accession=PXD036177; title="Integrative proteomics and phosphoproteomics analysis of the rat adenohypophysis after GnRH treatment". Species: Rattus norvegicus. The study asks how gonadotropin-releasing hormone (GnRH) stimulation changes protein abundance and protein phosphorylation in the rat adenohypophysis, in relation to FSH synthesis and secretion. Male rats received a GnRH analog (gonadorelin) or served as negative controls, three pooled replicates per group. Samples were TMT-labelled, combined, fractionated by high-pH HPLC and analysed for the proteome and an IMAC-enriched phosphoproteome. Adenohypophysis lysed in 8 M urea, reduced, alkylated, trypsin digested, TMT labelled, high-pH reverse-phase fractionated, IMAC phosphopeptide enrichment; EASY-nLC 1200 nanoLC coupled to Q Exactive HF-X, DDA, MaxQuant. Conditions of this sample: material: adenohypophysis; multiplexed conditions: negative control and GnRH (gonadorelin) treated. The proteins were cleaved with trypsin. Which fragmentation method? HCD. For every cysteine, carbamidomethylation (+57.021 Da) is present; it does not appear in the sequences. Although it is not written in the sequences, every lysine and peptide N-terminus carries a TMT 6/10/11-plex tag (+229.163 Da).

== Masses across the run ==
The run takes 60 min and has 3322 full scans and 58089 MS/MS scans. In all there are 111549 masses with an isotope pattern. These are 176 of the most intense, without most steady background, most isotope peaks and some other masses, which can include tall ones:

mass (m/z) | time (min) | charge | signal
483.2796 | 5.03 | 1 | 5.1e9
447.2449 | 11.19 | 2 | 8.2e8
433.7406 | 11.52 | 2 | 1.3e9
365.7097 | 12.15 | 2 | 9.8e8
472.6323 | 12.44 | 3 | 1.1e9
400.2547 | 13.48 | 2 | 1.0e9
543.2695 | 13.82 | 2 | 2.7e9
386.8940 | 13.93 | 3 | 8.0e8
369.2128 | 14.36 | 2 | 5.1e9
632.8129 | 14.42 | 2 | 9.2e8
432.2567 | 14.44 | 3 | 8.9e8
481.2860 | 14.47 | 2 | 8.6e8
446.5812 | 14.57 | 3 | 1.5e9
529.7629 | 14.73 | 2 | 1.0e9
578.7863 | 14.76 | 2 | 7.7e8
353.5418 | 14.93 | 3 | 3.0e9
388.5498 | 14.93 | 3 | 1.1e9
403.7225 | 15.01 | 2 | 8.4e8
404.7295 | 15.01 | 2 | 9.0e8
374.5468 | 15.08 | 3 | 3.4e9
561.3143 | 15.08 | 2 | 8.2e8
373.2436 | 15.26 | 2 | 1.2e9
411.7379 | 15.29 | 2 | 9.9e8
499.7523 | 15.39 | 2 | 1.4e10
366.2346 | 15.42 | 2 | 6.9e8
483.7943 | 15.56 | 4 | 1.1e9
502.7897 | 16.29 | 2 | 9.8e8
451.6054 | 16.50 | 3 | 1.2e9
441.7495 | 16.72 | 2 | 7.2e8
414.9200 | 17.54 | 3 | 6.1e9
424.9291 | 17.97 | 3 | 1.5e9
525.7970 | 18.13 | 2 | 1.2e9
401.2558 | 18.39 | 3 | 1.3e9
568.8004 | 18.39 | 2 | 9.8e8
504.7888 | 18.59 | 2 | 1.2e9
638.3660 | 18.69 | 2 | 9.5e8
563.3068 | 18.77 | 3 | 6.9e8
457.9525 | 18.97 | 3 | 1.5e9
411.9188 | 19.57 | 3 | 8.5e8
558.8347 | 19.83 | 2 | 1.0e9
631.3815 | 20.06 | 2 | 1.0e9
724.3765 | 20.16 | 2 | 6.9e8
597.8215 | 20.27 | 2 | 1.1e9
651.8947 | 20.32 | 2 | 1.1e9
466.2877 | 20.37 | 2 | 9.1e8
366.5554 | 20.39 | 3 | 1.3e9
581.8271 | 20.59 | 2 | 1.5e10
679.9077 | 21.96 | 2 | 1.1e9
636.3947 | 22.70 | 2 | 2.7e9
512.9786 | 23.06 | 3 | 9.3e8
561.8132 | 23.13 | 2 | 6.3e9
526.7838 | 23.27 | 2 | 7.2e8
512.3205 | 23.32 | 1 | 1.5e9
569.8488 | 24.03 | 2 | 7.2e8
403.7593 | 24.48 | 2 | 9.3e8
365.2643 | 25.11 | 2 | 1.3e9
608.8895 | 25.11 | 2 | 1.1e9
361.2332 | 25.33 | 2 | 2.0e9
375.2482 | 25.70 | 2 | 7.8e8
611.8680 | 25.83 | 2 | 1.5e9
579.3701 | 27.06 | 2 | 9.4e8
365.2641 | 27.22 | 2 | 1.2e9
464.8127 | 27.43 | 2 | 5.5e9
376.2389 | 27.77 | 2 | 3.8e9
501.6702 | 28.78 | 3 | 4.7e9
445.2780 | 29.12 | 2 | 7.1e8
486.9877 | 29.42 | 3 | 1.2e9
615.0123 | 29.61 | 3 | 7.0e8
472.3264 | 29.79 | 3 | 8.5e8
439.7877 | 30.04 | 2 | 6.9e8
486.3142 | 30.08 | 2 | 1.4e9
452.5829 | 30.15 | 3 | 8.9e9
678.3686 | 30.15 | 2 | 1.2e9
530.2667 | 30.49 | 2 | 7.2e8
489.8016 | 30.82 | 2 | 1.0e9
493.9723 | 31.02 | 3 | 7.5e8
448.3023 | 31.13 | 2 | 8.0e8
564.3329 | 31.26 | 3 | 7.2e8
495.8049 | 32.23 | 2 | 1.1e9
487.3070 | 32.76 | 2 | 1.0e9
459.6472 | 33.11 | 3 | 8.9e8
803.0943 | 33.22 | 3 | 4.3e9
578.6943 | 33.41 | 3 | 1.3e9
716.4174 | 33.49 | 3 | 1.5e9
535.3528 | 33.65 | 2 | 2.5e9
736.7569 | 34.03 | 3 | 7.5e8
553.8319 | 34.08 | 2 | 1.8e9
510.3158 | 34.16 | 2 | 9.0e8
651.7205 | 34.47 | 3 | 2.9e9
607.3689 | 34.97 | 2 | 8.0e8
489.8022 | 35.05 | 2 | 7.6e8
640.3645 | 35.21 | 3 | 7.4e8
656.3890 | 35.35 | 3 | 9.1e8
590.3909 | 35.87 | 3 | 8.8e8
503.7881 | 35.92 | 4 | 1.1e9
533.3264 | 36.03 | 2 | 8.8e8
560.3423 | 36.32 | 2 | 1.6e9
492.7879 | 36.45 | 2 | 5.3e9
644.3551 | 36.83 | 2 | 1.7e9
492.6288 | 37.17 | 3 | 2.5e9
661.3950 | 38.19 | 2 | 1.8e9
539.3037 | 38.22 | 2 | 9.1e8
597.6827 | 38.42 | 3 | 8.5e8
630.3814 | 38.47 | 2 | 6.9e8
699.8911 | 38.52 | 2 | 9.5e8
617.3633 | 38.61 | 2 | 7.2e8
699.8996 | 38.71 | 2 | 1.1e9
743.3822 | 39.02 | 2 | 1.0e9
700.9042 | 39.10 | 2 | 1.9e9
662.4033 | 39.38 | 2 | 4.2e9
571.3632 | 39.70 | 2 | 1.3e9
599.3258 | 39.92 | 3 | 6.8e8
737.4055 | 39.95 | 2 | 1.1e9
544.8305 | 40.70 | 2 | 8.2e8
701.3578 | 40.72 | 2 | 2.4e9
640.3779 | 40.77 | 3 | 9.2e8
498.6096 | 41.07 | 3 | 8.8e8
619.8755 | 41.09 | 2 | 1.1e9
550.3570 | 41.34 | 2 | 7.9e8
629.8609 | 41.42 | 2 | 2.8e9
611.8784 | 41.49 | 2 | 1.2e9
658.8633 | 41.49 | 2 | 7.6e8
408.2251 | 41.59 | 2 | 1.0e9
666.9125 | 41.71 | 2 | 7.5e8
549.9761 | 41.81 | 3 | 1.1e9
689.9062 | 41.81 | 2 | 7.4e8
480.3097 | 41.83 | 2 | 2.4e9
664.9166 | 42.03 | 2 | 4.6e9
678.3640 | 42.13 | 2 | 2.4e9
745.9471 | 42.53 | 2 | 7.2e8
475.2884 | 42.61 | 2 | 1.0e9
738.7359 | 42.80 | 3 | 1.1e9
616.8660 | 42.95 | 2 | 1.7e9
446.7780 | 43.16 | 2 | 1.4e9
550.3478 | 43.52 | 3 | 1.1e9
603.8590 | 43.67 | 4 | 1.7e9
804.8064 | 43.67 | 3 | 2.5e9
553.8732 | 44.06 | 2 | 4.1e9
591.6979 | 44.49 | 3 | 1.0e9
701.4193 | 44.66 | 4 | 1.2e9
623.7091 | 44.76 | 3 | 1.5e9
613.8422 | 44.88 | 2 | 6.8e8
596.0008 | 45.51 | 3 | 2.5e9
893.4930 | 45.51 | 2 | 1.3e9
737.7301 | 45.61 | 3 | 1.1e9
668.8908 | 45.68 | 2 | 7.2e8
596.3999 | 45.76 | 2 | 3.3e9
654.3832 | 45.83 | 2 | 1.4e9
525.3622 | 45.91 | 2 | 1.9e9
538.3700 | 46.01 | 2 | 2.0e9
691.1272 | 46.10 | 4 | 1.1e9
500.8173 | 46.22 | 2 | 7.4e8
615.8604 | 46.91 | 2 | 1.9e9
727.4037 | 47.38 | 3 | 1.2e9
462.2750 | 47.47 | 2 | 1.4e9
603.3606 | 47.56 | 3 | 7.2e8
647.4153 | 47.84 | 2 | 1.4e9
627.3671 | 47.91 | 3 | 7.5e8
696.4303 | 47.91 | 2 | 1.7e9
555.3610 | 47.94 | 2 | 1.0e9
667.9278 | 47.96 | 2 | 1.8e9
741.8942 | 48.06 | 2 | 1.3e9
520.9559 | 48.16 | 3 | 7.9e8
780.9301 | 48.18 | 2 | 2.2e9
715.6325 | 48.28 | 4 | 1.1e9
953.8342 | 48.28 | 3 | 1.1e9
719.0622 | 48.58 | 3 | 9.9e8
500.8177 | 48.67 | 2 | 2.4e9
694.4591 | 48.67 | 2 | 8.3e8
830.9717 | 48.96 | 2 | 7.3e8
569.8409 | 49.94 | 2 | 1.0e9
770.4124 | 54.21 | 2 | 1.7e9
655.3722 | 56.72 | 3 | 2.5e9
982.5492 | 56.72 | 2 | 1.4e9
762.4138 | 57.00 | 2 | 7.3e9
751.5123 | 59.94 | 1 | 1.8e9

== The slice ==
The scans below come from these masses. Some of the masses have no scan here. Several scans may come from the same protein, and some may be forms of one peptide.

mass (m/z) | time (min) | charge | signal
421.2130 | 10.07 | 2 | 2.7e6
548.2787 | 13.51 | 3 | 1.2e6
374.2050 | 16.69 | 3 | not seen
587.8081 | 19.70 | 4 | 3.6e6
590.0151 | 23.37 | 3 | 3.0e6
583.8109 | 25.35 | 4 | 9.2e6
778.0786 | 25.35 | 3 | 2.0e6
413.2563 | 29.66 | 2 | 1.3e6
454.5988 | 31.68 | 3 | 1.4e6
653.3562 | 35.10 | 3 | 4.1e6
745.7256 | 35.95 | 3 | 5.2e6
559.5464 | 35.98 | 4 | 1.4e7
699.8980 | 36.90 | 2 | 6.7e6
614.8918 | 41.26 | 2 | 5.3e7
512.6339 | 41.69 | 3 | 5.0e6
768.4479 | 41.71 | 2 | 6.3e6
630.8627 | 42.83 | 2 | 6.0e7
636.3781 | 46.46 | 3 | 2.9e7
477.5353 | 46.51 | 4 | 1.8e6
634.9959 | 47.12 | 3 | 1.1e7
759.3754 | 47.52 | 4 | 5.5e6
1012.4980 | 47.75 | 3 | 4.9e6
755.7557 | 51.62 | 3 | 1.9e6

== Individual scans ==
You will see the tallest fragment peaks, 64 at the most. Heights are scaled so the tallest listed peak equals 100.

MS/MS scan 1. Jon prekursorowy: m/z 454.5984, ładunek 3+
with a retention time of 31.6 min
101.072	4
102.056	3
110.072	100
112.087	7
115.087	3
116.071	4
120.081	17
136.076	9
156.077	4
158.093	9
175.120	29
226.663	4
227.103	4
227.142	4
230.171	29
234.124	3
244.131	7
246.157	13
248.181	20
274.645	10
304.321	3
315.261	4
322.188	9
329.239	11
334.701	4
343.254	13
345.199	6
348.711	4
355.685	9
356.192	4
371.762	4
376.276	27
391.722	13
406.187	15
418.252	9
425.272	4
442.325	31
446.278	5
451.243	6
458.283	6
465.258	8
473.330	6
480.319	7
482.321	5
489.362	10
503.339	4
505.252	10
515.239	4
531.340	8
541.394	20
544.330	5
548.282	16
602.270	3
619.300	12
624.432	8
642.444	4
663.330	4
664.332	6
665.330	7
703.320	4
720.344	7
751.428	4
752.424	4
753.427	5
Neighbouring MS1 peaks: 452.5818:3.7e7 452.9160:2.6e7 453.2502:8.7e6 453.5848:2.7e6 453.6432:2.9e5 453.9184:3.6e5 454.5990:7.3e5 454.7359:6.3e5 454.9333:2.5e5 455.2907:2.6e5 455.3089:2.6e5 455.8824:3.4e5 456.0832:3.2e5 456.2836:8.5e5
Identified fragments:
| m/z | ion |
|---|---|
| 175.120 | y1 +R |
| 246.157 | y2 +A |
| 406.187 | y3 +C |
| 505.252 | y4 +V |
| 619.300 | y5 +N |
| 720.344 | y6 +T |
| 329.239 | b1 +V |
| 442.325 | b2 +L |
| 541.394 | b3 +V |
| 642.444 | b4 +T |
| 158.093 | y1-NH3 |
| 602.270 | y5-NH3 |
| 703.320 | y6-NH3 |
| 624.432 | b4-H2O |
| 112.087 | R-NH3 immonium |
| 230.171 | whole tag |
Rank 1: VLVTTNVCAR (prob. 99%)
Protein: RNA helicase (Ddx19b, A0A8I6GAE6)

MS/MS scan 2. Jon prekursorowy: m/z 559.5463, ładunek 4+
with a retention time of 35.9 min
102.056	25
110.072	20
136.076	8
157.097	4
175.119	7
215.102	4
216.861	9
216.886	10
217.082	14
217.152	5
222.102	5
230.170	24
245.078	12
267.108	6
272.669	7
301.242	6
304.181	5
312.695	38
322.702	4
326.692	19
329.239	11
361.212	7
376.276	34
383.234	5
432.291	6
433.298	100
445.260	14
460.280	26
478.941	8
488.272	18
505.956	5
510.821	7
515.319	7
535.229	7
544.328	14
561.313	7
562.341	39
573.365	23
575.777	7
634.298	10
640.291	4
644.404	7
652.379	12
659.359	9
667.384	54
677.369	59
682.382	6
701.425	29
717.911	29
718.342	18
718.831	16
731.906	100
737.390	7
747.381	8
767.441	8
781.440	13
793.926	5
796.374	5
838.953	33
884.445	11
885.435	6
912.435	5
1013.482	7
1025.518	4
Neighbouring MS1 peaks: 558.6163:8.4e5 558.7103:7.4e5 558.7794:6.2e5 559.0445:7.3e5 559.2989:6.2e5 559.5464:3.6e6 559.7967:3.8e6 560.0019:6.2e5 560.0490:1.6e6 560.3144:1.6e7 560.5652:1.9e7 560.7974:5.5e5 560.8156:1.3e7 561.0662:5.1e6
Identified fragments:
| m/z | ion |
|---|---|
| 175.119 | y1 +R |
| 535.229 | y4 +ECA |
| 634.298 | y5 +V |
| 747.381 | y6 +L |
| 884.445 | y7 +H |
| 1013.482 | y8 +E |
| 575.777 | y9²⁺ +H |
| 640.291 | y10²⁺ +E |
| 718.342 | y12²⁺ +GV |
| 361.212 | b1 +M |
| 460.280 | b2 +V |
| 573.365 | b3 +L |
| 644.404 | b4 +A |
| 701.425 | b5 +G |
| 432.291 | a2 |
| 102.056 | E immonium |
| 110.072 | H immonium |
| 230.170 | whole tag |
Rank 1: MVLAGVGVEHEHLVECAR (prob. 99%)
Protein: Mitochondrial-processing peptidase subunit alpha (Pmpca, P20069)

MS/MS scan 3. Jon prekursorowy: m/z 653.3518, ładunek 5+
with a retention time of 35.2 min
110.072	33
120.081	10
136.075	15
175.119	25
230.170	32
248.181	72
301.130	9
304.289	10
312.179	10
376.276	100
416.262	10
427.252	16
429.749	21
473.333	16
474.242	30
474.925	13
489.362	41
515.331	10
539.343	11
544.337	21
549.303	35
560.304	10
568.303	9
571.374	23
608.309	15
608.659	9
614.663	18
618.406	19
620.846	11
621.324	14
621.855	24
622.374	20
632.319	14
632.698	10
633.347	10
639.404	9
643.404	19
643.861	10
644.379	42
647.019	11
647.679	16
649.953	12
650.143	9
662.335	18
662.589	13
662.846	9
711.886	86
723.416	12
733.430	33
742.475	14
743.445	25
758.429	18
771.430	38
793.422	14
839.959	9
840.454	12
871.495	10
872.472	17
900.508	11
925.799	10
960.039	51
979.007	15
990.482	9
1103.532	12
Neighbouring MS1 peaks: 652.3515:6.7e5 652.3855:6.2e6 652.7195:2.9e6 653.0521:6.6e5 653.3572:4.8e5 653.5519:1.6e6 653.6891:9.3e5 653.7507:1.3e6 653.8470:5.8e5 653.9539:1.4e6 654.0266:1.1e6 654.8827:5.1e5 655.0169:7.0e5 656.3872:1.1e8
Identified fragments:
| m/z | ion |
|---|---|
| 376.276 | y1 +K |
| 544.337 | b3 +SNL |
| 643.404 | b4 +V |
| 758.429 | b5 +D |
| 872.472 | b6 +N |
| 900.508 | y14-H2O²⁺ |
| 136.075 | Y immonium |
| 230.170 | whole tag |
Rank 1: SNLVDNTN(deam)QVEVLQRDPSSPLYSVK selected as M+1 (prob. 20%) / SNLVDNTNQVEVLQ(deam)RDPSSPLYSVK selected as M+1 (prob. 15%) / SNLVDNTNQVEVLQRDPSSPLYSVK selected as M+2 (prob. 10%)
The extra dalton could be deamidation or an isotope peak.
Protein: RNA helicase (Ddx19b, A0A8I6GAE6), if the peptide is right

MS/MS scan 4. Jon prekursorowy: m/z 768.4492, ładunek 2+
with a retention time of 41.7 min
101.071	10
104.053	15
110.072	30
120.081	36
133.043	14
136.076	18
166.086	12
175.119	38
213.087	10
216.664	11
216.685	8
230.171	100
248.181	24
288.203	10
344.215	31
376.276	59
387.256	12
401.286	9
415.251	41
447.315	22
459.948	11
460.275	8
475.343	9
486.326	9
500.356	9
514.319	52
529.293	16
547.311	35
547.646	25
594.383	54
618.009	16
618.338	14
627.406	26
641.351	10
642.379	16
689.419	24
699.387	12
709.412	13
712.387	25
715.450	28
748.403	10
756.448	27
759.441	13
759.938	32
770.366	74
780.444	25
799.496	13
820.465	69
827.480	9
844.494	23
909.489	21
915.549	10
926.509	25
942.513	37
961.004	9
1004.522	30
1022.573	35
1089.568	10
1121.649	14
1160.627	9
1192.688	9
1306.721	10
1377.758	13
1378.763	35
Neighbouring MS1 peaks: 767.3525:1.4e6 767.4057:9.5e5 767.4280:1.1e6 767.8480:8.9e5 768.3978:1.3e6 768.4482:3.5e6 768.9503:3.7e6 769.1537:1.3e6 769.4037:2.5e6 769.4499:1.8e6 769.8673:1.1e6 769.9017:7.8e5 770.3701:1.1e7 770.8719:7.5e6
Identified fragments:
| m/z | ion |
|---|---|
| 376.276 | y1 +K |
| 447.315 | y2 +A |
| 594.383 | y3 +F |
| 709.412 | y4 +D |
| 780.444 | y5 +A |
| 909.489 | y6 +E |
| 1022.573 | y7 +L |
| 1121.649 | y8 +V |
| 1192.688 | y9 +A |
| 344.215 | b1 +N |
| 415.251 | b2 +A |
| 514.319 | b3 +V |
| 627.406 | b4 +L |
| 756.448 | b5 +E |
| 827.480 | b6 +A |
| 942.513 | b7 +D |
| 1089.568 | b8 +F |
| 1160.627 | b9 +A |
| 387.256 | a2 |
| 486.326 | a3 |
| 759.441 | precursor-H2O²⁺ |
| 759.938 | precursor-NH3²⁺ |
| 120.081 | F immonium |
| 230.171 | whole tag |
Rank 1: NAVLEADFAK (prob. 99%)
Protein: Proteasome subunit beta type-7 (Psmb7, Q9JHW0)

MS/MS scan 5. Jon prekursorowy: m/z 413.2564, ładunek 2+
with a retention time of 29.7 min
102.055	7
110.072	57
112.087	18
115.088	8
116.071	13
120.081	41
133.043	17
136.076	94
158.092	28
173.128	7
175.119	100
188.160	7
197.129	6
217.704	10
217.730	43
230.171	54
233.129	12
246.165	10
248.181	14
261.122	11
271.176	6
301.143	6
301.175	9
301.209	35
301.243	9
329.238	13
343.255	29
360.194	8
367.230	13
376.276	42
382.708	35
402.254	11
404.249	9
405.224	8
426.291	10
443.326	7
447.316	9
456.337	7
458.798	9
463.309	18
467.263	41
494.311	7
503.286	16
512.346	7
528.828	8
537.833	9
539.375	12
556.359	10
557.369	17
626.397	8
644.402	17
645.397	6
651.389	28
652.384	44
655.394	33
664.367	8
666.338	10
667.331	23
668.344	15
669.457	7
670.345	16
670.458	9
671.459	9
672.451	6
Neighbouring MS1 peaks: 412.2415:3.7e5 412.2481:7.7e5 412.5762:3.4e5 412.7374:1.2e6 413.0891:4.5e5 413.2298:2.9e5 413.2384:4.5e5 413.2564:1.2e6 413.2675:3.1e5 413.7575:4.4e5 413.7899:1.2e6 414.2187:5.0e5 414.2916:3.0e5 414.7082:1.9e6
Identified fragments: no assignments
Rank 1: unassigned

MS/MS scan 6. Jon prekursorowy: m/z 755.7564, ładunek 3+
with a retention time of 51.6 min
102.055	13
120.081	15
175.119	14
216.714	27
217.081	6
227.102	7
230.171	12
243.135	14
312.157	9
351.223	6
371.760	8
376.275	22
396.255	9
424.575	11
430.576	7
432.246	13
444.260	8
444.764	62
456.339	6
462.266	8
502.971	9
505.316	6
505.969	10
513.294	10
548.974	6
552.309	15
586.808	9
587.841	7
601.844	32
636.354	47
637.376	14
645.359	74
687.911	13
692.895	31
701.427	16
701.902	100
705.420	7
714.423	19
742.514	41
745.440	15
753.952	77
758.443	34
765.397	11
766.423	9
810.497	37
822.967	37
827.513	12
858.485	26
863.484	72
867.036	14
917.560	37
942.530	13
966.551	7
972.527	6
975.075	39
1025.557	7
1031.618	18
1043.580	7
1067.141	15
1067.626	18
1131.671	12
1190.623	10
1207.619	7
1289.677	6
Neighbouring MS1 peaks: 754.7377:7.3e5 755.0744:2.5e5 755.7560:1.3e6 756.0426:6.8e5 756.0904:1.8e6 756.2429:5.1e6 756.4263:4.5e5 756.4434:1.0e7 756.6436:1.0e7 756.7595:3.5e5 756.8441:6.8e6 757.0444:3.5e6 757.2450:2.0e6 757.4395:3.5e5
Identified fragments:
| m/z | ion |
|---|---|
| 376.275 | y1 +K |
| 637.376 | y3 +NF |
| 766.423 | y4 +E |
| 863.484 | y5 +P |
| 432.246 | y5²⁺ |
| 456.339 | b2 +IL |
| 714.423 | b4 +EE |
| 827.513 | b5 +I |
| 942.530 | b6 +D |
| 1043.580 | b7 +T |
| 1190.623 | b8 +M(ox) |
| 1289.677 | b9 +V |
| 1025.557 | b7-H2O |
| 102.055 | E immonium |
| 120.081 | F immonium |
| 230.171 | whole tag |
Rank 1: ILEEIDTM(ox)VLPENFK (prob. 99%)
Protein: BAG family molecular chaperone regulator 1 (Bag1, B0K019)

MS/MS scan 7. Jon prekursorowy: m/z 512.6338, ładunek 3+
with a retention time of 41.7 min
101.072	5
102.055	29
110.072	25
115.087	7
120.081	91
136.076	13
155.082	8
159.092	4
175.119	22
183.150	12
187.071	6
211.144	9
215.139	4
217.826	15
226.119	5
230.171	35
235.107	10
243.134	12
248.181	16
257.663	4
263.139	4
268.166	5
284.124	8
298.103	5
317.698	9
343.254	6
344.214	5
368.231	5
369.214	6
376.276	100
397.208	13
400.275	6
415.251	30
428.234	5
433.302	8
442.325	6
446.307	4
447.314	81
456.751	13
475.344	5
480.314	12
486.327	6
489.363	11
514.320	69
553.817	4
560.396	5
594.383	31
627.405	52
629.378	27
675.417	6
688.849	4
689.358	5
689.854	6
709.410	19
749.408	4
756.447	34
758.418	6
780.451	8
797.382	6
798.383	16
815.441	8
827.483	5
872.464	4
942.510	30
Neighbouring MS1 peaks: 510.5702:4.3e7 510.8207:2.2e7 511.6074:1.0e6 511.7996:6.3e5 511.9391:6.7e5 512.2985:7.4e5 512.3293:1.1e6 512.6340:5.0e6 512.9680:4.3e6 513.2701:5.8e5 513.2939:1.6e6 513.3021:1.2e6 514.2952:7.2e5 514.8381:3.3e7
Same neutral mass as scan 4, in a different charge state and at about the same time. Shared peaks include that scan's b5, b6, b7, y1, y2, y3, y4 and y5.
Identified fragments:
| m/z | ion |
|---|---|
| 376.276 | y1 +K |
| 447.314 | y2 +A |
| 594.383 | y3 +F |
| 709.410 | y4 +D |
| 780.451 | y5 +A |
| 344.214 | b1 +N |
| 415.251 | b2 +A |
| 514.320 | b3 +V |
| 627.405 | b4 +L |
| 756.447 | b5 +E |
| 827.483 | b6 +A |
| 942.510 | b7 +D |
| 486.327 | a3 |
| 187.071 | int. AD |
| 215.139 | int. LE-CO |
| 243.134 | int. LE |
| 102.055 | E immonium |
| 120.081 | F immonium |
| 230.171 | whole tag |
Rank 1: NAVLEADFAK (prob. 99%)
Protein: Proteasome subunit beta type-7 (Psmb7, Q9JHW0)

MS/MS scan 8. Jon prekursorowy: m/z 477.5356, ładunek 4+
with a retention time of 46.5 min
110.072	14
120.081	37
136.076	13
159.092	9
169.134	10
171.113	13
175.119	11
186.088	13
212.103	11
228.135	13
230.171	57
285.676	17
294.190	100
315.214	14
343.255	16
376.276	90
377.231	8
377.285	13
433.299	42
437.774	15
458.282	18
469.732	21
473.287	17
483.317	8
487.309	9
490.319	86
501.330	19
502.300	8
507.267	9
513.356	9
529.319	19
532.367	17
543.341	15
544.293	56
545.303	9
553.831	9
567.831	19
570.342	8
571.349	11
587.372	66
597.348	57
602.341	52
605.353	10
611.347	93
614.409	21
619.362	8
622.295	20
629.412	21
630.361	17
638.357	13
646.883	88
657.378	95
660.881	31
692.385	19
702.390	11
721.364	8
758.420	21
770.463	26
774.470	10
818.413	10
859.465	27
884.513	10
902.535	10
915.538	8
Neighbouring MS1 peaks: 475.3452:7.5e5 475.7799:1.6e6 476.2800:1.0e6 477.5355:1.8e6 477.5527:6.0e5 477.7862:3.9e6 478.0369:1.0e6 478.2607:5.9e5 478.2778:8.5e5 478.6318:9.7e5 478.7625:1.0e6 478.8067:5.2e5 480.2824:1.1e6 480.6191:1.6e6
Identified fragments:
| m/z | ion |
|---|---|
| 376.276 | y1 +K |
| 490.319 | y2 +N |
| 587.372 | y3 +P |
| 294.190 | y3²⁺ |
| 343.255 | b1 +L |
| 458.282 | b2 +D |
| 605.353 | b3 +F |
| 437.774 | b5²⁺ +LR |
| 567.831 | b7²⁺ +PY |
| 611.347 | b8²⁺ +S |
| 660.881 | b9²⁺ +V |
| 570.342 | y3-NH3 |
| 285.676 | y3-NH3²⁺ |
| 602.341 | b8-H2O²⁺ |
| 212.103 | int. PN |
| 120.081 | F immonium |
| 136.076 | Y immonium |
| 230.171 | whole tag |
Rank 1: LDFLRPYSVPNK (prob. 99%)
Protein: Proteasome subunit beta type-7 (Psmb7, Q9JHW0)

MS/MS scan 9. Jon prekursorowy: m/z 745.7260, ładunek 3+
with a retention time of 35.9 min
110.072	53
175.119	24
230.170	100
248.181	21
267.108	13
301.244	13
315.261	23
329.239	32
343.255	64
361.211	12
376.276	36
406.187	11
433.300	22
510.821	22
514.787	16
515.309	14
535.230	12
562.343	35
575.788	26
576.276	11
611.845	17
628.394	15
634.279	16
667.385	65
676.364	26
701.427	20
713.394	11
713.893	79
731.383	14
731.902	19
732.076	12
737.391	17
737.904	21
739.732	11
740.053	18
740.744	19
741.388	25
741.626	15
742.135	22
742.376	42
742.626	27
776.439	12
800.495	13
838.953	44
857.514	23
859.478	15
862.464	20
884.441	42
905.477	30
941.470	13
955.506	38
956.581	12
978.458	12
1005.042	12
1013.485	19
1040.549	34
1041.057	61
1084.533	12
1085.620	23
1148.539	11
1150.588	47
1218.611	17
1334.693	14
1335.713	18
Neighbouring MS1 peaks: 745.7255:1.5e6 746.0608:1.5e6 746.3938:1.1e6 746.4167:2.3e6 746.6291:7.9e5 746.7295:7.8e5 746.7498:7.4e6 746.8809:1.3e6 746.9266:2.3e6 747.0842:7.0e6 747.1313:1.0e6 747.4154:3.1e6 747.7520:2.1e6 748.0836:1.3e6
Same neutral mass as scan 2, in a different charge state and at about the same time. The peaks in common include that scan's b1, b5, y1, y4, y7 and y8.
Identified fragments:
| m/z | ion |
|---|---|
| 175.119 | y1 +R |
| 406.187 | y3 +CA |
| 535.230 | y4 +E |
| 884.441 | y7 +HLV |
| 1013.485 | y8 +E |
| 361.211 | b1 +M |
| 701.427 | b5 |
| 800.495 | b6 +V |
| 857.514 | b7 +G |
| 956.581 | b8 +V |
| 1085.620 | b9 +E |
| 611.845 | b10²⁺ +H |
| 676.364 | b11²⁺ +E |
| 740.053 | precursor-NH3³⁺ |
| 110.072 | H immonium |
| 230.170 | whole tag |
Rank 1: MVLAGVGVEHEHLVECAR (prob. 99%)
Protein: Mitochondrial-processing peptidase subunit alpha (Pmpca, P20069)

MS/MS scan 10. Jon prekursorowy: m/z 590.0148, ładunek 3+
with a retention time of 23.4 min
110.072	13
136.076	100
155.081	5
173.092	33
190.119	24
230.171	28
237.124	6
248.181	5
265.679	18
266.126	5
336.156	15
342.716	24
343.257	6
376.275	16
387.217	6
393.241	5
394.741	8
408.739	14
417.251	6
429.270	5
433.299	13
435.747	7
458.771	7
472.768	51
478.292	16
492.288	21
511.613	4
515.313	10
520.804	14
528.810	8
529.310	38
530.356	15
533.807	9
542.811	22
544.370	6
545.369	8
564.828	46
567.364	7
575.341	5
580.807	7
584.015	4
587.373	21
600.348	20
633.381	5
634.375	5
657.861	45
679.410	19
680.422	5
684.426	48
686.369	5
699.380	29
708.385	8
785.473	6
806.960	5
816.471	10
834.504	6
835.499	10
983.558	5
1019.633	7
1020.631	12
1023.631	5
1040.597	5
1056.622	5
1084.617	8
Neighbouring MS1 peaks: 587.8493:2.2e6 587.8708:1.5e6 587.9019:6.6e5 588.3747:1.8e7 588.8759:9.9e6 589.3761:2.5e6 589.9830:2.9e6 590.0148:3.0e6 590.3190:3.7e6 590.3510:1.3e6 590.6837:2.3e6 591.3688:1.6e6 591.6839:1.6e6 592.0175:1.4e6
Identified fragments:
| m/z | ion |
|---|---|
| 376.275 | y1 +K |
| 433.299 | y2 +G |
| 530.356 | y3 +P |
| 265.679 | y3²⁺ |
| 587.373 | y4 +G |
| 684.426 | y5 +P |
| 342.716 | y5²⁺ |
| 785.473 | y6 +T |
| 393.241 | y6²⁺ |
| 387.217 | b4²⁺ |
| 435.747 | b5²⁺ +P |
| 492.288 | b6²⁺ +L |
| 1084.617 | b7 +T |
| 542.811 | b7²⁺ |
| 533.807 | b7-H2O²⁺ |
| 1056.622 | a7 |
| 584.015 | precursor-H2O³⁺ |
| 230.171 | whole tag |
Rank 1: RQVCPLTPGPGK (prob. 99%)
Protein: C2CD2-like (C2cd2l, F7EUW3)

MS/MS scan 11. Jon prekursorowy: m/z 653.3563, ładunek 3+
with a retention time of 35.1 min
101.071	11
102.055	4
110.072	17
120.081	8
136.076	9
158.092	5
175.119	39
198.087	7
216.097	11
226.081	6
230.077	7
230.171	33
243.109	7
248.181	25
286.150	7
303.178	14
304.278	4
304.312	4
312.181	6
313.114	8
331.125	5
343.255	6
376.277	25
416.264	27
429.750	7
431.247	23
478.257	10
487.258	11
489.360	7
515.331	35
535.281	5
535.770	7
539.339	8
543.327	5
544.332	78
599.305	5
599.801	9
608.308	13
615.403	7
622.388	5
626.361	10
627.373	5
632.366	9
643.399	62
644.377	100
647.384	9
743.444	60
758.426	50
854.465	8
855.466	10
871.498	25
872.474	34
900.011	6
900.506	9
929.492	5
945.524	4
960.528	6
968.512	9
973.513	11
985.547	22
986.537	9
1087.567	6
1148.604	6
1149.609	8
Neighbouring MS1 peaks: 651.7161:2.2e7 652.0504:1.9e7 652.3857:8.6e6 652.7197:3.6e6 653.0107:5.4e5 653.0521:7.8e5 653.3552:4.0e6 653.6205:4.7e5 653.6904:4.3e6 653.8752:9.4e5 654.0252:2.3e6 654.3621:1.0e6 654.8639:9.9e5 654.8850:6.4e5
Identified fragments:
| m/z | ion |
|---|---|
| 175.119 | y1 +R |
| 303.178 | y2 +Q |
| 416.264 | y3 +L |
| 515.331 | y4 +V |
| 644.377 | y5 +E |
| 743.444 | y6 +V |
| 871.498 | y7 +Q |
| 985.547 | y8 +N |
| 431.247 | b2 +SN |
| 544.332 | b3 +L |
| 643.399 | b4 +V |
| 758.426 | b5 +D |
| 872.474 | b6 +N |
| 973.513 | b7 +T |
| 1087.567 | b8 +N |
| 158.092 | y1-NH3 |
| 286.150 | y2-NH3 |
| 968.512 | y8-NH3 |
| 535.281 | y9-NH3²⁺ |
| 854.465 | b6-H2O |
| 615.403 | a4 |
| 945.524 | a7 |
| 198.087 | int. NT-H2O |
| 216.097 | int. NT |
| 230.077 | int. DN |
| 243.109 | int. NQ |
| 313.114 | int. DNT-H2O |
| 331.125 | int. DNT |
| 101.071 | Q immonium |
| 102.055 | E immonium |
| 230.171 | whole tag |
Rank 1: SNLVDNTNQVEVLQR (prob. 99%)
Protein: RNA helicase (Ddx19b, A0A8I6GAE6)

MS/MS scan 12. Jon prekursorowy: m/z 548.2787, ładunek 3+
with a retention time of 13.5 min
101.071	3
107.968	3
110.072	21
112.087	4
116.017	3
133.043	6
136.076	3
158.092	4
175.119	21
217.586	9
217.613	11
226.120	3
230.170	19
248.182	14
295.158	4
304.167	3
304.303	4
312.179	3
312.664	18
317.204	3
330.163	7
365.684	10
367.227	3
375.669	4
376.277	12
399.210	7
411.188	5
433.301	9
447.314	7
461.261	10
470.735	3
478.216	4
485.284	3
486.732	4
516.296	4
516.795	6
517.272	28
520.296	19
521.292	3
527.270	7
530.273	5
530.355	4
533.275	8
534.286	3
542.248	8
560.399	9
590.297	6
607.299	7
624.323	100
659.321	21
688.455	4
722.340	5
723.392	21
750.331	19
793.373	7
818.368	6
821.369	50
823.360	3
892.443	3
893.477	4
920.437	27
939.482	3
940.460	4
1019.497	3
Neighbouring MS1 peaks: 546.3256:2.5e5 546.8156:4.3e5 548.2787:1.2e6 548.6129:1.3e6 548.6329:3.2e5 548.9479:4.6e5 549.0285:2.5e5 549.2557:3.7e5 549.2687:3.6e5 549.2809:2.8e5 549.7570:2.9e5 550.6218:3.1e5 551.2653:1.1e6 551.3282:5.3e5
Identified fragments:
| m/z | ion |
|---|---|
| 175.119 | y1 +R |
| 312.179 | y2 +H |
| 399.210 | y3 +S |
| 527.270 | y4 +Q |
| 624.323 | y5 +P |
| 312.664 | y5²⁺ |
| 723.392 | y6 +V |
| 317.204 | b1 +S |
| 533.275 | b3 +TD |
| 590.297 | b4 +G |
| 750.331 | b5 +C |
| 821.369 | b6 +A |
| 920.437 | b7 +V |
| 1019.497 | b8 +V |
| 158.092 | y1-NH3 |
| 607.299 | y5-NH3 |
| 722.340 | a5 |
| 793.373 | a6 |
| 892.443 | a7 |
| 226.120 | int. PQ |
| 101.071 | Q immonium |
| 110.072 | H immonium |
| 112.087 | R-NH3 immonium |
| 133.043 | C(cam) immonium |
| 230.170 | whole tag |
Rank 1: STDGCAVVPQSHR (prob. 99%)
Protein: Similar to expressed sequence AW413625 (Predicted) (Fam111a, A6I0E1)

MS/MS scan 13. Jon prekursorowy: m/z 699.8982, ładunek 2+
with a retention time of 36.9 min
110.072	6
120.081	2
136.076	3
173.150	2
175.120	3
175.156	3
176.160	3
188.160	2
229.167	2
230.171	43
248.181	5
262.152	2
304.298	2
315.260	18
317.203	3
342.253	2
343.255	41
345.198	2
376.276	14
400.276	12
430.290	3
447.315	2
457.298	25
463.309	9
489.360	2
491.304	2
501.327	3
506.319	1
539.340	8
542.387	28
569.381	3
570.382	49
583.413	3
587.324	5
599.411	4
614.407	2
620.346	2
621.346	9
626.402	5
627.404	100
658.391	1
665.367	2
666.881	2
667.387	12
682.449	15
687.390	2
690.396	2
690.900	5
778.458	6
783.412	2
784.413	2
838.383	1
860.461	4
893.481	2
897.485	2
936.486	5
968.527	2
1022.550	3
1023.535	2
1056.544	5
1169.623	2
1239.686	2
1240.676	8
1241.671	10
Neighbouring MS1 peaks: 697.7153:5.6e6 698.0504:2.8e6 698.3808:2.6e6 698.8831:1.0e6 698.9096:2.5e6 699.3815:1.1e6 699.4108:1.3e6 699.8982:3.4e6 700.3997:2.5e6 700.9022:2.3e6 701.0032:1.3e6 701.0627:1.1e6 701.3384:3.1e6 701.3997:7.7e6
Identified fragments:
| m/z | ion |
|---|---|
| 376.276 | y1 +K |
| 463.309 | y2 +S |
| 665.367 | y4 +SD |
| 778.458 | y5 +L |
| 893.481 | y6 +D |
| 1056.544 | y7 +Y |
| 343.255 | b1 +I |
| 506.319 | b2 +Y |
| 621.346 | b3 +D |
| 936.486 | b6 +LSD |
| 315.260 | a1 |
| 690.900 | precursor-H2O²⁺ |
| 136.076 | Y immonium |
| 230.171 | whole tag |
Rank 1: IYDLSDSK (prob. 99%)
Protein: Testis expressed 2 (Tex2, G3V9L1)

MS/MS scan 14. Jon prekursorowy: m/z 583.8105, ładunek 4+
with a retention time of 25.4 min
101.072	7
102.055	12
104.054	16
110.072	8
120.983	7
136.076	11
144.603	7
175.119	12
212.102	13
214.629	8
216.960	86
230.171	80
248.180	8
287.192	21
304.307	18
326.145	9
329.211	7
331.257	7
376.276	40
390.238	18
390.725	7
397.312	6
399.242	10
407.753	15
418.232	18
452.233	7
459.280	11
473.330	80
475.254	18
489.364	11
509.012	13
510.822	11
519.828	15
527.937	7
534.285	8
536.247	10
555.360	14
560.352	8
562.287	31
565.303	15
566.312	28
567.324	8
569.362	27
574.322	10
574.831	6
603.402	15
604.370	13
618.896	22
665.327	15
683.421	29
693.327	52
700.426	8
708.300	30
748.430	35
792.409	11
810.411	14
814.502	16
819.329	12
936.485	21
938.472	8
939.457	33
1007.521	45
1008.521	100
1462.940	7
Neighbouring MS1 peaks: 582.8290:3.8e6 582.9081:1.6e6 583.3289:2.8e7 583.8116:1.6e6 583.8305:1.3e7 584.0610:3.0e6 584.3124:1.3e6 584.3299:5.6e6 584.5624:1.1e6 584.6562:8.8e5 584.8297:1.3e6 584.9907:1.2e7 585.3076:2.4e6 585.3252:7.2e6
Identified fragments:
| m/z | ion |
|---|---|
| 175.119 | y1 +R |
| 536.247 | y4 +EMT |
| 326.145 | y5²⁺ +D |
| 708.300 | y6 +G |
| 519.828 | b6²⁺ |
| 569.362 | b7²⁺ +V |
| 618.896 | b8²⁺ +V |
| 683.421 | b9²⁺ +E |
| 819.329 | y7-NH3 |
| 510.822 | b6-H2O²⁺ |
| 560.352 | b7-H2O²⁺ |
| 101.072 | Q immonium |
| 102.055 | E immonium |
| 104.054 | M immonium |
| 110.072 | H immonium |
| 230.171 | whole tag |
Rank 1: KIHGGSVVEMQGDEMTR (prob. 99%)
Protein: Isocitrate dehydrogenase [NADP] cytoplasmic (Idh1, P41562)
Another precursor seems to contribute: GMGSMPK, 2+, precursor 583.33. Ions: y1 376.276, b2 418.232, y2 473.330, b3 475.254, b4 562.287, y3 604.370, b5 693.327

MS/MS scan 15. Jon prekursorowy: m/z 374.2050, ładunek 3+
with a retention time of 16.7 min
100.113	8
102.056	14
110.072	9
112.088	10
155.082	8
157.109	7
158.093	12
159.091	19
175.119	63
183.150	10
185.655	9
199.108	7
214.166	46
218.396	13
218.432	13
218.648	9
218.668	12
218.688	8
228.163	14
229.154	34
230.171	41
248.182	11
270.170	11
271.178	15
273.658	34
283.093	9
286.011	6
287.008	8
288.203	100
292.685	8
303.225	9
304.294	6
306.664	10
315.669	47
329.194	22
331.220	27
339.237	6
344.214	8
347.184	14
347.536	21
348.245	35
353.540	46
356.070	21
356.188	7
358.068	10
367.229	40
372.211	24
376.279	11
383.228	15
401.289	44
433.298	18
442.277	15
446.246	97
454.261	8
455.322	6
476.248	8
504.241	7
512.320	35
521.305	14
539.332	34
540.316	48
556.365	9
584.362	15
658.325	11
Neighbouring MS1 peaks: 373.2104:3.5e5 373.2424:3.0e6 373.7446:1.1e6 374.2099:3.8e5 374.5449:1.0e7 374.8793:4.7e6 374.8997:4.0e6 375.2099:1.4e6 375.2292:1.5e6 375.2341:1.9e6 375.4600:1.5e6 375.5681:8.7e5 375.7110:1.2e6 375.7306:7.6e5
Identified fragments: no assignments
Rank 1: no peptide assigned

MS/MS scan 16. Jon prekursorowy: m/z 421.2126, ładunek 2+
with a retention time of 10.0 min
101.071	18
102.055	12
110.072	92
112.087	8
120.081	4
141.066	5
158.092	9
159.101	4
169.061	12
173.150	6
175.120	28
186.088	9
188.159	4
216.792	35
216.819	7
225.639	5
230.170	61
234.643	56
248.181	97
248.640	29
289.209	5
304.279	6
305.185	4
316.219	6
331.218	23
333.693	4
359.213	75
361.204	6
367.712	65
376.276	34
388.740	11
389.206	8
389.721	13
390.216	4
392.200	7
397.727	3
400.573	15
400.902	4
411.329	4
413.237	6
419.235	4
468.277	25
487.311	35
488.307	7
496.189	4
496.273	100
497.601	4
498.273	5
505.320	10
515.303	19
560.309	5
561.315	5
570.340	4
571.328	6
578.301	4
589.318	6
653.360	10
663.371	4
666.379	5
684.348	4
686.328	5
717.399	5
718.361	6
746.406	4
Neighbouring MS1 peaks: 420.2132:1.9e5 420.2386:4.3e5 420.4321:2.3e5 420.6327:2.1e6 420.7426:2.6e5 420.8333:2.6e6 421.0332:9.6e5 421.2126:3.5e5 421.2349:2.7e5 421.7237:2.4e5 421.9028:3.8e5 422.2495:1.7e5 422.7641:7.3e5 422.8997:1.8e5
Identified fragments: no assignments
Rank 1: unknown

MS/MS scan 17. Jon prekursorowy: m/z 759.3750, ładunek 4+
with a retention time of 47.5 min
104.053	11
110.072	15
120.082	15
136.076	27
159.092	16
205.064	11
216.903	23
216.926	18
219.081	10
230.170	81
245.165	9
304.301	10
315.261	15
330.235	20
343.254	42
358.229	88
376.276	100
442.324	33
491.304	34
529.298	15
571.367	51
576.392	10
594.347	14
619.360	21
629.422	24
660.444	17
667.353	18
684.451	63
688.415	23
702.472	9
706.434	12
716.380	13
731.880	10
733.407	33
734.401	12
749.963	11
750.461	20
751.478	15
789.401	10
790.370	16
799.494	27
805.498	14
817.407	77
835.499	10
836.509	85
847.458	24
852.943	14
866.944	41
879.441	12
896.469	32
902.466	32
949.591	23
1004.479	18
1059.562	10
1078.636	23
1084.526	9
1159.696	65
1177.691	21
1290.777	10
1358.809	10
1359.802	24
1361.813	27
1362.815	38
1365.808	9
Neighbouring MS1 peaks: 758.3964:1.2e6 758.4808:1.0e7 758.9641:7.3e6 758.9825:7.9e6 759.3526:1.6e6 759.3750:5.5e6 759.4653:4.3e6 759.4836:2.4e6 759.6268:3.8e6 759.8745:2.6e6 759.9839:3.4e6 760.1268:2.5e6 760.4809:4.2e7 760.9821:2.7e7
Identified fragments:
| m/z | ion |
|---|---|
| 376.276 | y1 +K |
| 491.304 | y2 +D |
| 619.360 | y3 +Q |
| 733.407 | y4 +N |
| 896.469 | y5 +Y |
| 1084.526 | y7 +GM |
| 706.434 | b4 |
| 805.498 | b5 +V |
| 529.298 | b7²⁺ +HD |
| 667.353 | b9²⁺ +FE |
| 731.880 | b10²⁺ +E |
| 817.407 | b13²⁺ +GGG |
| 866.944 | b14²⁺ +V |
| 902.466 | b15²⁺ +A |
| 1004.479 | b17²⁺ +M(ox)G |
| 716.380 | y4-NH3 |
| 879.441 | y5-NH3 |
| 688.415 | b4-H2O |
| 104.053 | M immonium |
| 110.072 | H immonium |
| 120.082 | F immonium |
| 136.076 | Y immonium |
| 230.170 | whole tag |
Rank 1: VTYLVHDFEEGGGVAM(ox)GMYNQDK (prob. 95%)
Protein: Isocitrate dehydrogenase [NADP] cytoplasmic (Idh1, P41562)

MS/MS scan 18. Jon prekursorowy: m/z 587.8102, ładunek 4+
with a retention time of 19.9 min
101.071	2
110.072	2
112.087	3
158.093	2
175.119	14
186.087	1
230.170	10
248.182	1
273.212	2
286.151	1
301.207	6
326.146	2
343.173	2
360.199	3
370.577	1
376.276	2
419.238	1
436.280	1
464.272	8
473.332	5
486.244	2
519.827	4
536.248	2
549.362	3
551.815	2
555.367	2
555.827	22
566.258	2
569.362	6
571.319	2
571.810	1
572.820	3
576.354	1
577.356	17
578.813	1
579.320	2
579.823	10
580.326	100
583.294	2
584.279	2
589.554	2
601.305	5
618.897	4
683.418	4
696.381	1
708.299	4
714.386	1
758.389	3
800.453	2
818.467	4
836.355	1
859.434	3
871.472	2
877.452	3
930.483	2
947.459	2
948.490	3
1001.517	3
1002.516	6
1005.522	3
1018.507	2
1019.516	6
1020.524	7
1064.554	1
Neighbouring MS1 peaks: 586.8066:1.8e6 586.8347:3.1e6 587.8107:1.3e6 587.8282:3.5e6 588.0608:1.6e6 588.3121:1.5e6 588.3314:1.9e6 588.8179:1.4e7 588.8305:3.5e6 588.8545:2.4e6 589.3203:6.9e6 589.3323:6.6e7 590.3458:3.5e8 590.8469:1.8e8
Compared with scan 14, this peptide measures about 16.00 Da heavier. Recurring here: scan 14's b6²⁺, b7²⁺, b8²⁺, b9²⁺, y1, y4, y5²⁺ and y6.
Identified fragments:
| m/z | ion |
|---|---|
| 175.119 | y1 +R |
| 536.248 | y4 +EMT |
| 326.146 | y5²⁺ +D |
| 708.299 | y6 +G |
| 836.355 | y7 +Q |
| 519.827 | b6²⁺ |
| 569.362 | b7²⁺ +V |
| 618.897 | b8²⁺ +V |
| 683.418 | b9²⁺ +E |
| 158.093 | y1-NH3 |
| 571.810 | precursor-CH4SO⁴⁺ |
| 101.071 | Q immonium |
| 110.072 | H immonium |
| 112.087 | R-NH3 immonium |
| 230.170 | whole tag |
Rank 1: KIHGGSVVEM(ox)QGDEMTR (prob. 90%)
Protein: Isocitrate dehydrogenase [NADP] cytoplasmic (Idh1, P41562)

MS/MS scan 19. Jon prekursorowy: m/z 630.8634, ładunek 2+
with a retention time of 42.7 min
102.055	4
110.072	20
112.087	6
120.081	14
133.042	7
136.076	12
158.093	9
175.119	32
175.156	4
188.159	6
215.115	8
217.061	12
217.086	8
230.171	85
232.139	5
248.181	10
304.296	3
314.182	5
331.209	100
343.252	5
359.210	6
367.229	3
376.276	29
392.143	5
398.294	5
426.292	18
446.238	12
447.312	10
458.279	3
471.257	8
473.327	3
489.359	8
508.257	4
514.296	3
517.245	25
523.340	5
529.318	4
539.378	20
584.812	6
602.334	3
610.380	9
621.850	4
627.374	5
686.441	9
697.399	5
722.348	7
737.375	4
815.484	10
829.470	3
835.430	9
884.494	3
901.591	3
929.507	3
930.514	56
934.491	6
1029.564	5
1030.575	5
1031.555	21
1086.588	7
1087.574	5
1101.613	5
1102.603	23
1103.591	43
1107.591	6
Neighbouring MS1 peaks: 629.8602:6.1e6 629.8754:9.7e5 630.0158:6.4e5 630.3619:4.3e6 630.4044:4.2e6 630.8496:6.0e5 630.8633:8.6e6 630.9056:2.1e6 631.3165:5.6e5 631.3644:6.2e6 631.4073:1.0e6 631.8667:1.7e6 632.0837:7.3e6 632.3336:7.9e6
Identified fragments:
| m/z | ion |
|---|---|
| 175.119 | y1 +R |
| 232.139 | y2 +G |
| 331.209 | y3 +V |
| 446.238 | y4 +D |
| 722.348 | y6 +FE |
| 835.430 | y7 +I |
| 934.491 | y8 +V |
| 426.292 | b2 +PV |
| 539.378 | b3 +I |
| 686.441 | b4 +F |
| 815.484 | b5 +E |
| 930.514 | b6 +D |
| 1029.564 | b7 +V |
| 1086.588 | b8 +G |
| 158.093 | y1-NH3 |
| 215.115 | y2-NH3 |
| 314.182 | y3-NH3 |
| 398.294 | a2 |
| 621.850 | precursor-H2O²⁺ |
| 392.143 | int. FED |
| 102.055 | E immonium |
| 112.087 | R-NH3 immonium |
| 120.081 | F immonium |
| 230.171 | whole tag |
| 1030.575 | b7+i |
Rank 1: PVIFEDVGR (prob. 99%)
Protein: Mitochondrial-processing peptidase subunit alpha (Pmpca, P20069)

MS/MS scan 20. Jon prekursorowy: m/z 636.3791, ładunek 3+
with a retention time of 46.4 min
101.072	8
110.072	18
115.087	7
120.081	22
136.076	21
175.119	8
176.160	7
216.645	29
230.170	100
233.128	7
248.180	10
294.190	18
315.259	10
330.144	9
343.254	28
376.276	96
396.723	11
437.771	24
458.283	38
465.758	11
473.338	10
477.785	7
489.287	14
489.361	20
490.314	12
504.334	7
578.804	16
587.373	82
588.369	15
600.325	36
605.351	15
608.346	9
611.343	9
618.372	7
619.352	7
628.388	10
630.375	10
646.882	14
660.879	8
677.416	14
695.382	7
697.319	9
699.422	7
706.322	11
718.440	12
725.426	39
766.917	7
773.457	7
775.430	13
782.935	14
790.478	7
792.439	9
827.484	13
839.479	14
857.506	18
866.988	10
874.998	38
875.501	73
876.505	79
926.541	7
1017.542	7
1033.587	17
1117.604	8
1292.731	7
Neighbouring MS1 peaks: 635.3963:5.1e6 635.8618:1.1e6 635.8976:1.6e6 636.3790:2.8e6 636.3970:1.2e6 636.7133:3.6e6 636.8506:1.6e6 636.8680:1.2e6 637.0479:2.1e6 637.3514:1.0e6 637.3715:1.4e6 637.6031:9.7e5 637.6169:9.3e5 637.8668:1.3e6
The same neutral mass as scan 8, at another charge and at about the same time. The peaks in common include scan 8's b3, b5²⁺, b8²⁺, b9²⁺, y1, y2, y3 and y3²⁺.
Identified fragments:
| m/z | ion |
|---|---|
| 376.276 | y1 +K |
| 490.314 | y2 +N |
| 587.373 | y3 +P |
| 294.190 | y3²⁺ |
| 1033.587 | y7 |
| 725.426 | y10²⁺ +FLR |
| 782.935 | y11²⁺ +D |
| 343.254 | b1 +L |
| 458.283 | b2 +D |
| 605.351 | b3 +F |
| 718.440 | b4 +L |
| 437.771 | b5²⁺ +R |
| 611.343 | b8²⁺ +PYS |
| 660.879 | b9²⁺ +V |
| 857.506 | b5-NH3 |
| 477.785 | b6-NH3²⁺ |
| 315.259 | a1 |
| 630.375 | precursor-H2O³⁺ |
| 120.081 | F immonium |
| 136.076 | Y immonium |
| 230.170 | whole tag |
Rank 1: LDFLRPYSVPNK (prob. 99%)
Protein: Proteasome subunit beta type-7 (Psmb7, Q9JHW0)

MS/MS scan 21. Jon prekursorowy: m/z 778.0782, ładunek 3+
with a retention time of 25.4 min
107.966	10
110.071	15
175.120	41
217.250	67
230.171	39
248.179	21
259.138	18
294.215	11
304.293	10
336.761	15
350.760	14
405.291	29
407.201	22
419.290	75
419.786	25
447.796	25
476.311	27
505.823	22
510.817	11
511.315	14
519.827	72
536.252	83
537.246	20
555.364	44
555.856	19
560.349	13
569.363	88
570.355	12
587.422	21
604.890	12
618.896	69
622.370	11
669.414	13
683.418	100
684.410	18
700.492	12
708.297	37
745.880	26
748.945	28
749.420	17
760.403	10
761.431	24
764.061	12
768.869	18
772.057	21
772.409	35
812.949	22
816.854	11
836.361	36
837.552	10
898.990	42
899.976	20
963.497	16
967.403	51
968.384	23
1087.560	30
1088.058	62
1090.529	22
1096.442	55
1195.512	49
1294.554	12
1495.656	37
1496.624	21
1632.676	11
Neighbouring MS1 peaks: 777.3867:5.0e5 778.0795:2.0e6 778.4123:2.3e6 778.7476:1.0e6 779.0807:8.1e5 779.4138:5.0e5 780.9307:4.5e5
The same neutral mass as scan 14, at another charge and at about the same time. Shared peaks include that scan's b6²⁺, b7²⁺, b8²⁺, b9²⁺, y1, y4 and y6.
Identified fragments:
| m/z | ion |
|---|---|
| 175.120 | y1 +R |
| 407.201 | y3 +MT |
| 536.252 | y4 +E |
| 708.297 | y6 +GD |
| 836.361 | y7 +Q |
| 967.403 | y8 +M |
| 1096.442 | y9 +E |
| 1195.512 | y10 +V |
| 1495.656 | y14 |
| 816.854 | y15²⁺ +H |
| 587.422 | b1 +K |
| 294.215 | b1²⁺ |
| 350.760 | b2²⁺ +I |
| 419.290 | b3²⁺ +H |
| 447.796 | b4²⁺ +G |
| 476.311 | b5²⁺ +G |
| 519.827 | b6²⁺ +S |
| 569.363 | b7²⁺ +V |
| 618.896 | b8²⁺ +V |
| 683.418 | b9²⁺ +E |
| 748.945 | b10²⁺ +M |
| 898.990 | b13²⁺ +QGD |
| 963.497 | b14²⁺ +E |
| 259.138 | y2-NH3 |
| 510.817 | b6-H2O²⁺ |
| 511.315 | b6-NH3²⁺ |
| 560.349 | b7-H2O²⁺ |
| 772.409 | precursor-NH3³⁺ |
| 110.071 | H immonium |
| 230.171 | whole tag |
Rank 1: KIHGGSVVEMQGDEMTR (prob. 99%)
Protein: Isocitrate dehydrogenase [NADP] cytoplasmic (Idh1, P41562)

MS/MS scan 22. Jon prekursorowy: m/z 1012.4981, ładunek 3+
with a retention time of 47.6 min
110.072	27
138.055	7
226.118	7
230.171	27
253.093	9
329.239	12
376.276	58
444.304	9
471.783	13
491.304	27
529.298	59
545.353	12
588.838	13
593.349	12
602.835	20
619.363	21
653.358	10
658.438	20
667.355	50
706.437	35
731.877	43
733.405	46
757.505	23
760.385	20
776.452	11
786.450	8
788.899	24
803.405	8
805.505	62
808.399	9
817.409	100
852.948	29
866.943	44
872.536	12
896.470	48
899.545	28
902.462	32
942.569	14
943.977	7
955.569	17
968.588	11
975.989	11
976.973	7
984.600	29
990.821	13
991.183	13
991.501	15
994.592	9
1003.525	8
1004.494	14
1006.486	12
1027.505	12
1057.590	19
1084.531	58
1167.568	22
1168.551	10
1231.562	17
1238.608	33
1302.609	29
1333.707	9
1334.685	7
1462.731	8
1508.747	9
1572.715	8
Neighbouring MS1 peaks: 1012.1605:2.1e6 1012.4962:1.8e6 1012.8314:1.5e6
Identified fragments:
| m/z | ion |
|---|---|
| 376.276 | y1 +K |
| 491.304 | y2 +D |
| 619.363 | y3 +Q |
| 733.405 | y4 +N |
| 896.470 | y5 +Y |
| 1027.505 | y6 +M |
| 1084.531 | y7 +G |
| 1231.562 | y8 +M(ox) |
| 1302.609 | y9 +A |
| 329.239 | b1 +V |
| 593.349 | b3 +TY |
| 706.437 | b4 +L |
| 805.505 | b5 +V |
| 942.569 | b6 +H |
| 471.783 | b6²⁺ |
| 1057.590 | b7 +D |
| 529.298 | b7²⁺ |
| 602.835 | b8²⁺ +F |
| 1333.707 | b9 +E |
| 667.355 | b9²⁺ |
| 1462.731 | b10 +E |
| 731.877 | b10²⁺ |
| 760.385 | b11²⁺ +G |
| 788.899 | b12²⁺ +G |
| 817.409 | b13²⁺ +G |
| 866.943 | b14²⁺ +V |
| 902.462 | b15²⁺ +A |
| 975.989 | b16²⁺ +M(ox) |
| 1004.494 | b17²⁺ +G |
| 1167.568 | y8-CH4SO |
| 1238.608 | y9-CH4SO |
| 1508.747 | y13-CH4SO |
| 808.399 | b13-H2O²⁺ |
| 1006.486 | precursor-NH3³⁺ |
| 253.093 | int. HD |
| 110.072 | H immonium |
| 230.171 | whole tag |
Rank 1: VTYLVHDFEEGGGVAM(ox)GMYNQDK selected as M+1 (prob. 99%)
Protein: Isocitrate dehydrogenase [NADP] cytoplasmic (Idh1, P41562)

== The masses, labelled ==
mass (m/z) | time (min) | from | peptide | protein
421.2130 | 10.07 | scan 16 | unlabelled | -
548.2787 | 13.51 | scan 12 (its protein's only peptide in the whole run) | STDGCAVVPQSHR | Fam111a (rests on one peptide)
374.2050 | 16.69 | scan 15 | unlabelled | -
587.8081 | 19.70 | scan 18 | KIHGGSVVEM(ox)QGDEMTR | Idh1
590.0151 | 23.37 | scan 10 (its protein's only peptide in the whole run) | RQVCPLTPGPGK | C2cd2l (rests on one peptide)
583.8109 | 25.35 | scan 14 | KIHGGSVVEMQGDEMTR | Idh1
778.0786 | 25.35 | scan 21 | KIHGGSVVEMQGDEMTR | Idh1
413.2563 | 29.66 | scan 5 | unlabelled | -
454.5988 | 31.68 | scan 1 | VLVTTNVCAR | Ddx19b
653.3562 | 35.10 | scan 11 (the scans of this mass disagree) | SNLVDNTNQVEVLQR | Ddx19b
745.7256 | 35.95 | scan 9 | MVLAGVGVEHEHLVECAR | Pmpca
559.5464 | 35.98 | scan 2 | MVLAGVGVEHEHLVECAR | Pmpca
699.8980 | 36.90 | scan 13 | IYDLSDSK | Tex2
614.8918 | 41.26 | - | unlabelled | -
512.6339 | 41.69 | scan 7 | NAVLEADFAK | Psmb7
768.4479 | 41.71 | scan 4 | NAVLEADFAK | Psmb7
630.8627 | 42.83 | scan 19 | PVIFEDVGR | Pmpca
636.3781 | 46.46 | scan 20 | LDFLRPYSVPNK | Psmb7
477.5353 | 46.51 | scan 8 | LDFLRPYSVPNK | Psmb7
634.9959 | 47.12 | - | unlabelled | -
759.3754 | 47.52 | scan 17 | VTYLVHDFEEGGGVAM(ox)GMYNQDK | Idh1
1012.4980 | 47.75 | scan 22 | VTYLVHDFEEGGGVAM(ox)GMYNQDK selected as M+1 | Idh1
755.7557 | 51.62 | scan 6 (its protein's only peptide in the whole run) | ILEEIDTM(ox)VLPENFK | Bag1 (rests on one peptide)

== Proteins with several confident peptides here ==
- Scans 1 and 11: 2 peptides of RNA helicase (Ddx19b, A0A8I6GAE6). These scans cover residues 81-95 and 399-408 of its 492 residues. Scan 3 may belong here too.
- Scans 2, 9 and 19: 2 peptides of Mitochondrial-processing peptidase subunit alpha (Pmpca, P20069). These scans cover residues 250-267 and 442-450 of its 524 residues.
- Scans 4, 7, 8 and 20: 2 peptides of Proteasome subunit beta type-7 (Psmb7, Q9JHW0). These scans cover residues 22-31 and 226-237 of its 277 residues.
- Scans 14, 17, 18, 21 and 22: 2 peptides of Isocitrate dehydrogenase [NADP] cytoplasmic (Idh1, P41562). These scans cover residues 4-20 and 165-187 of its 414 residues.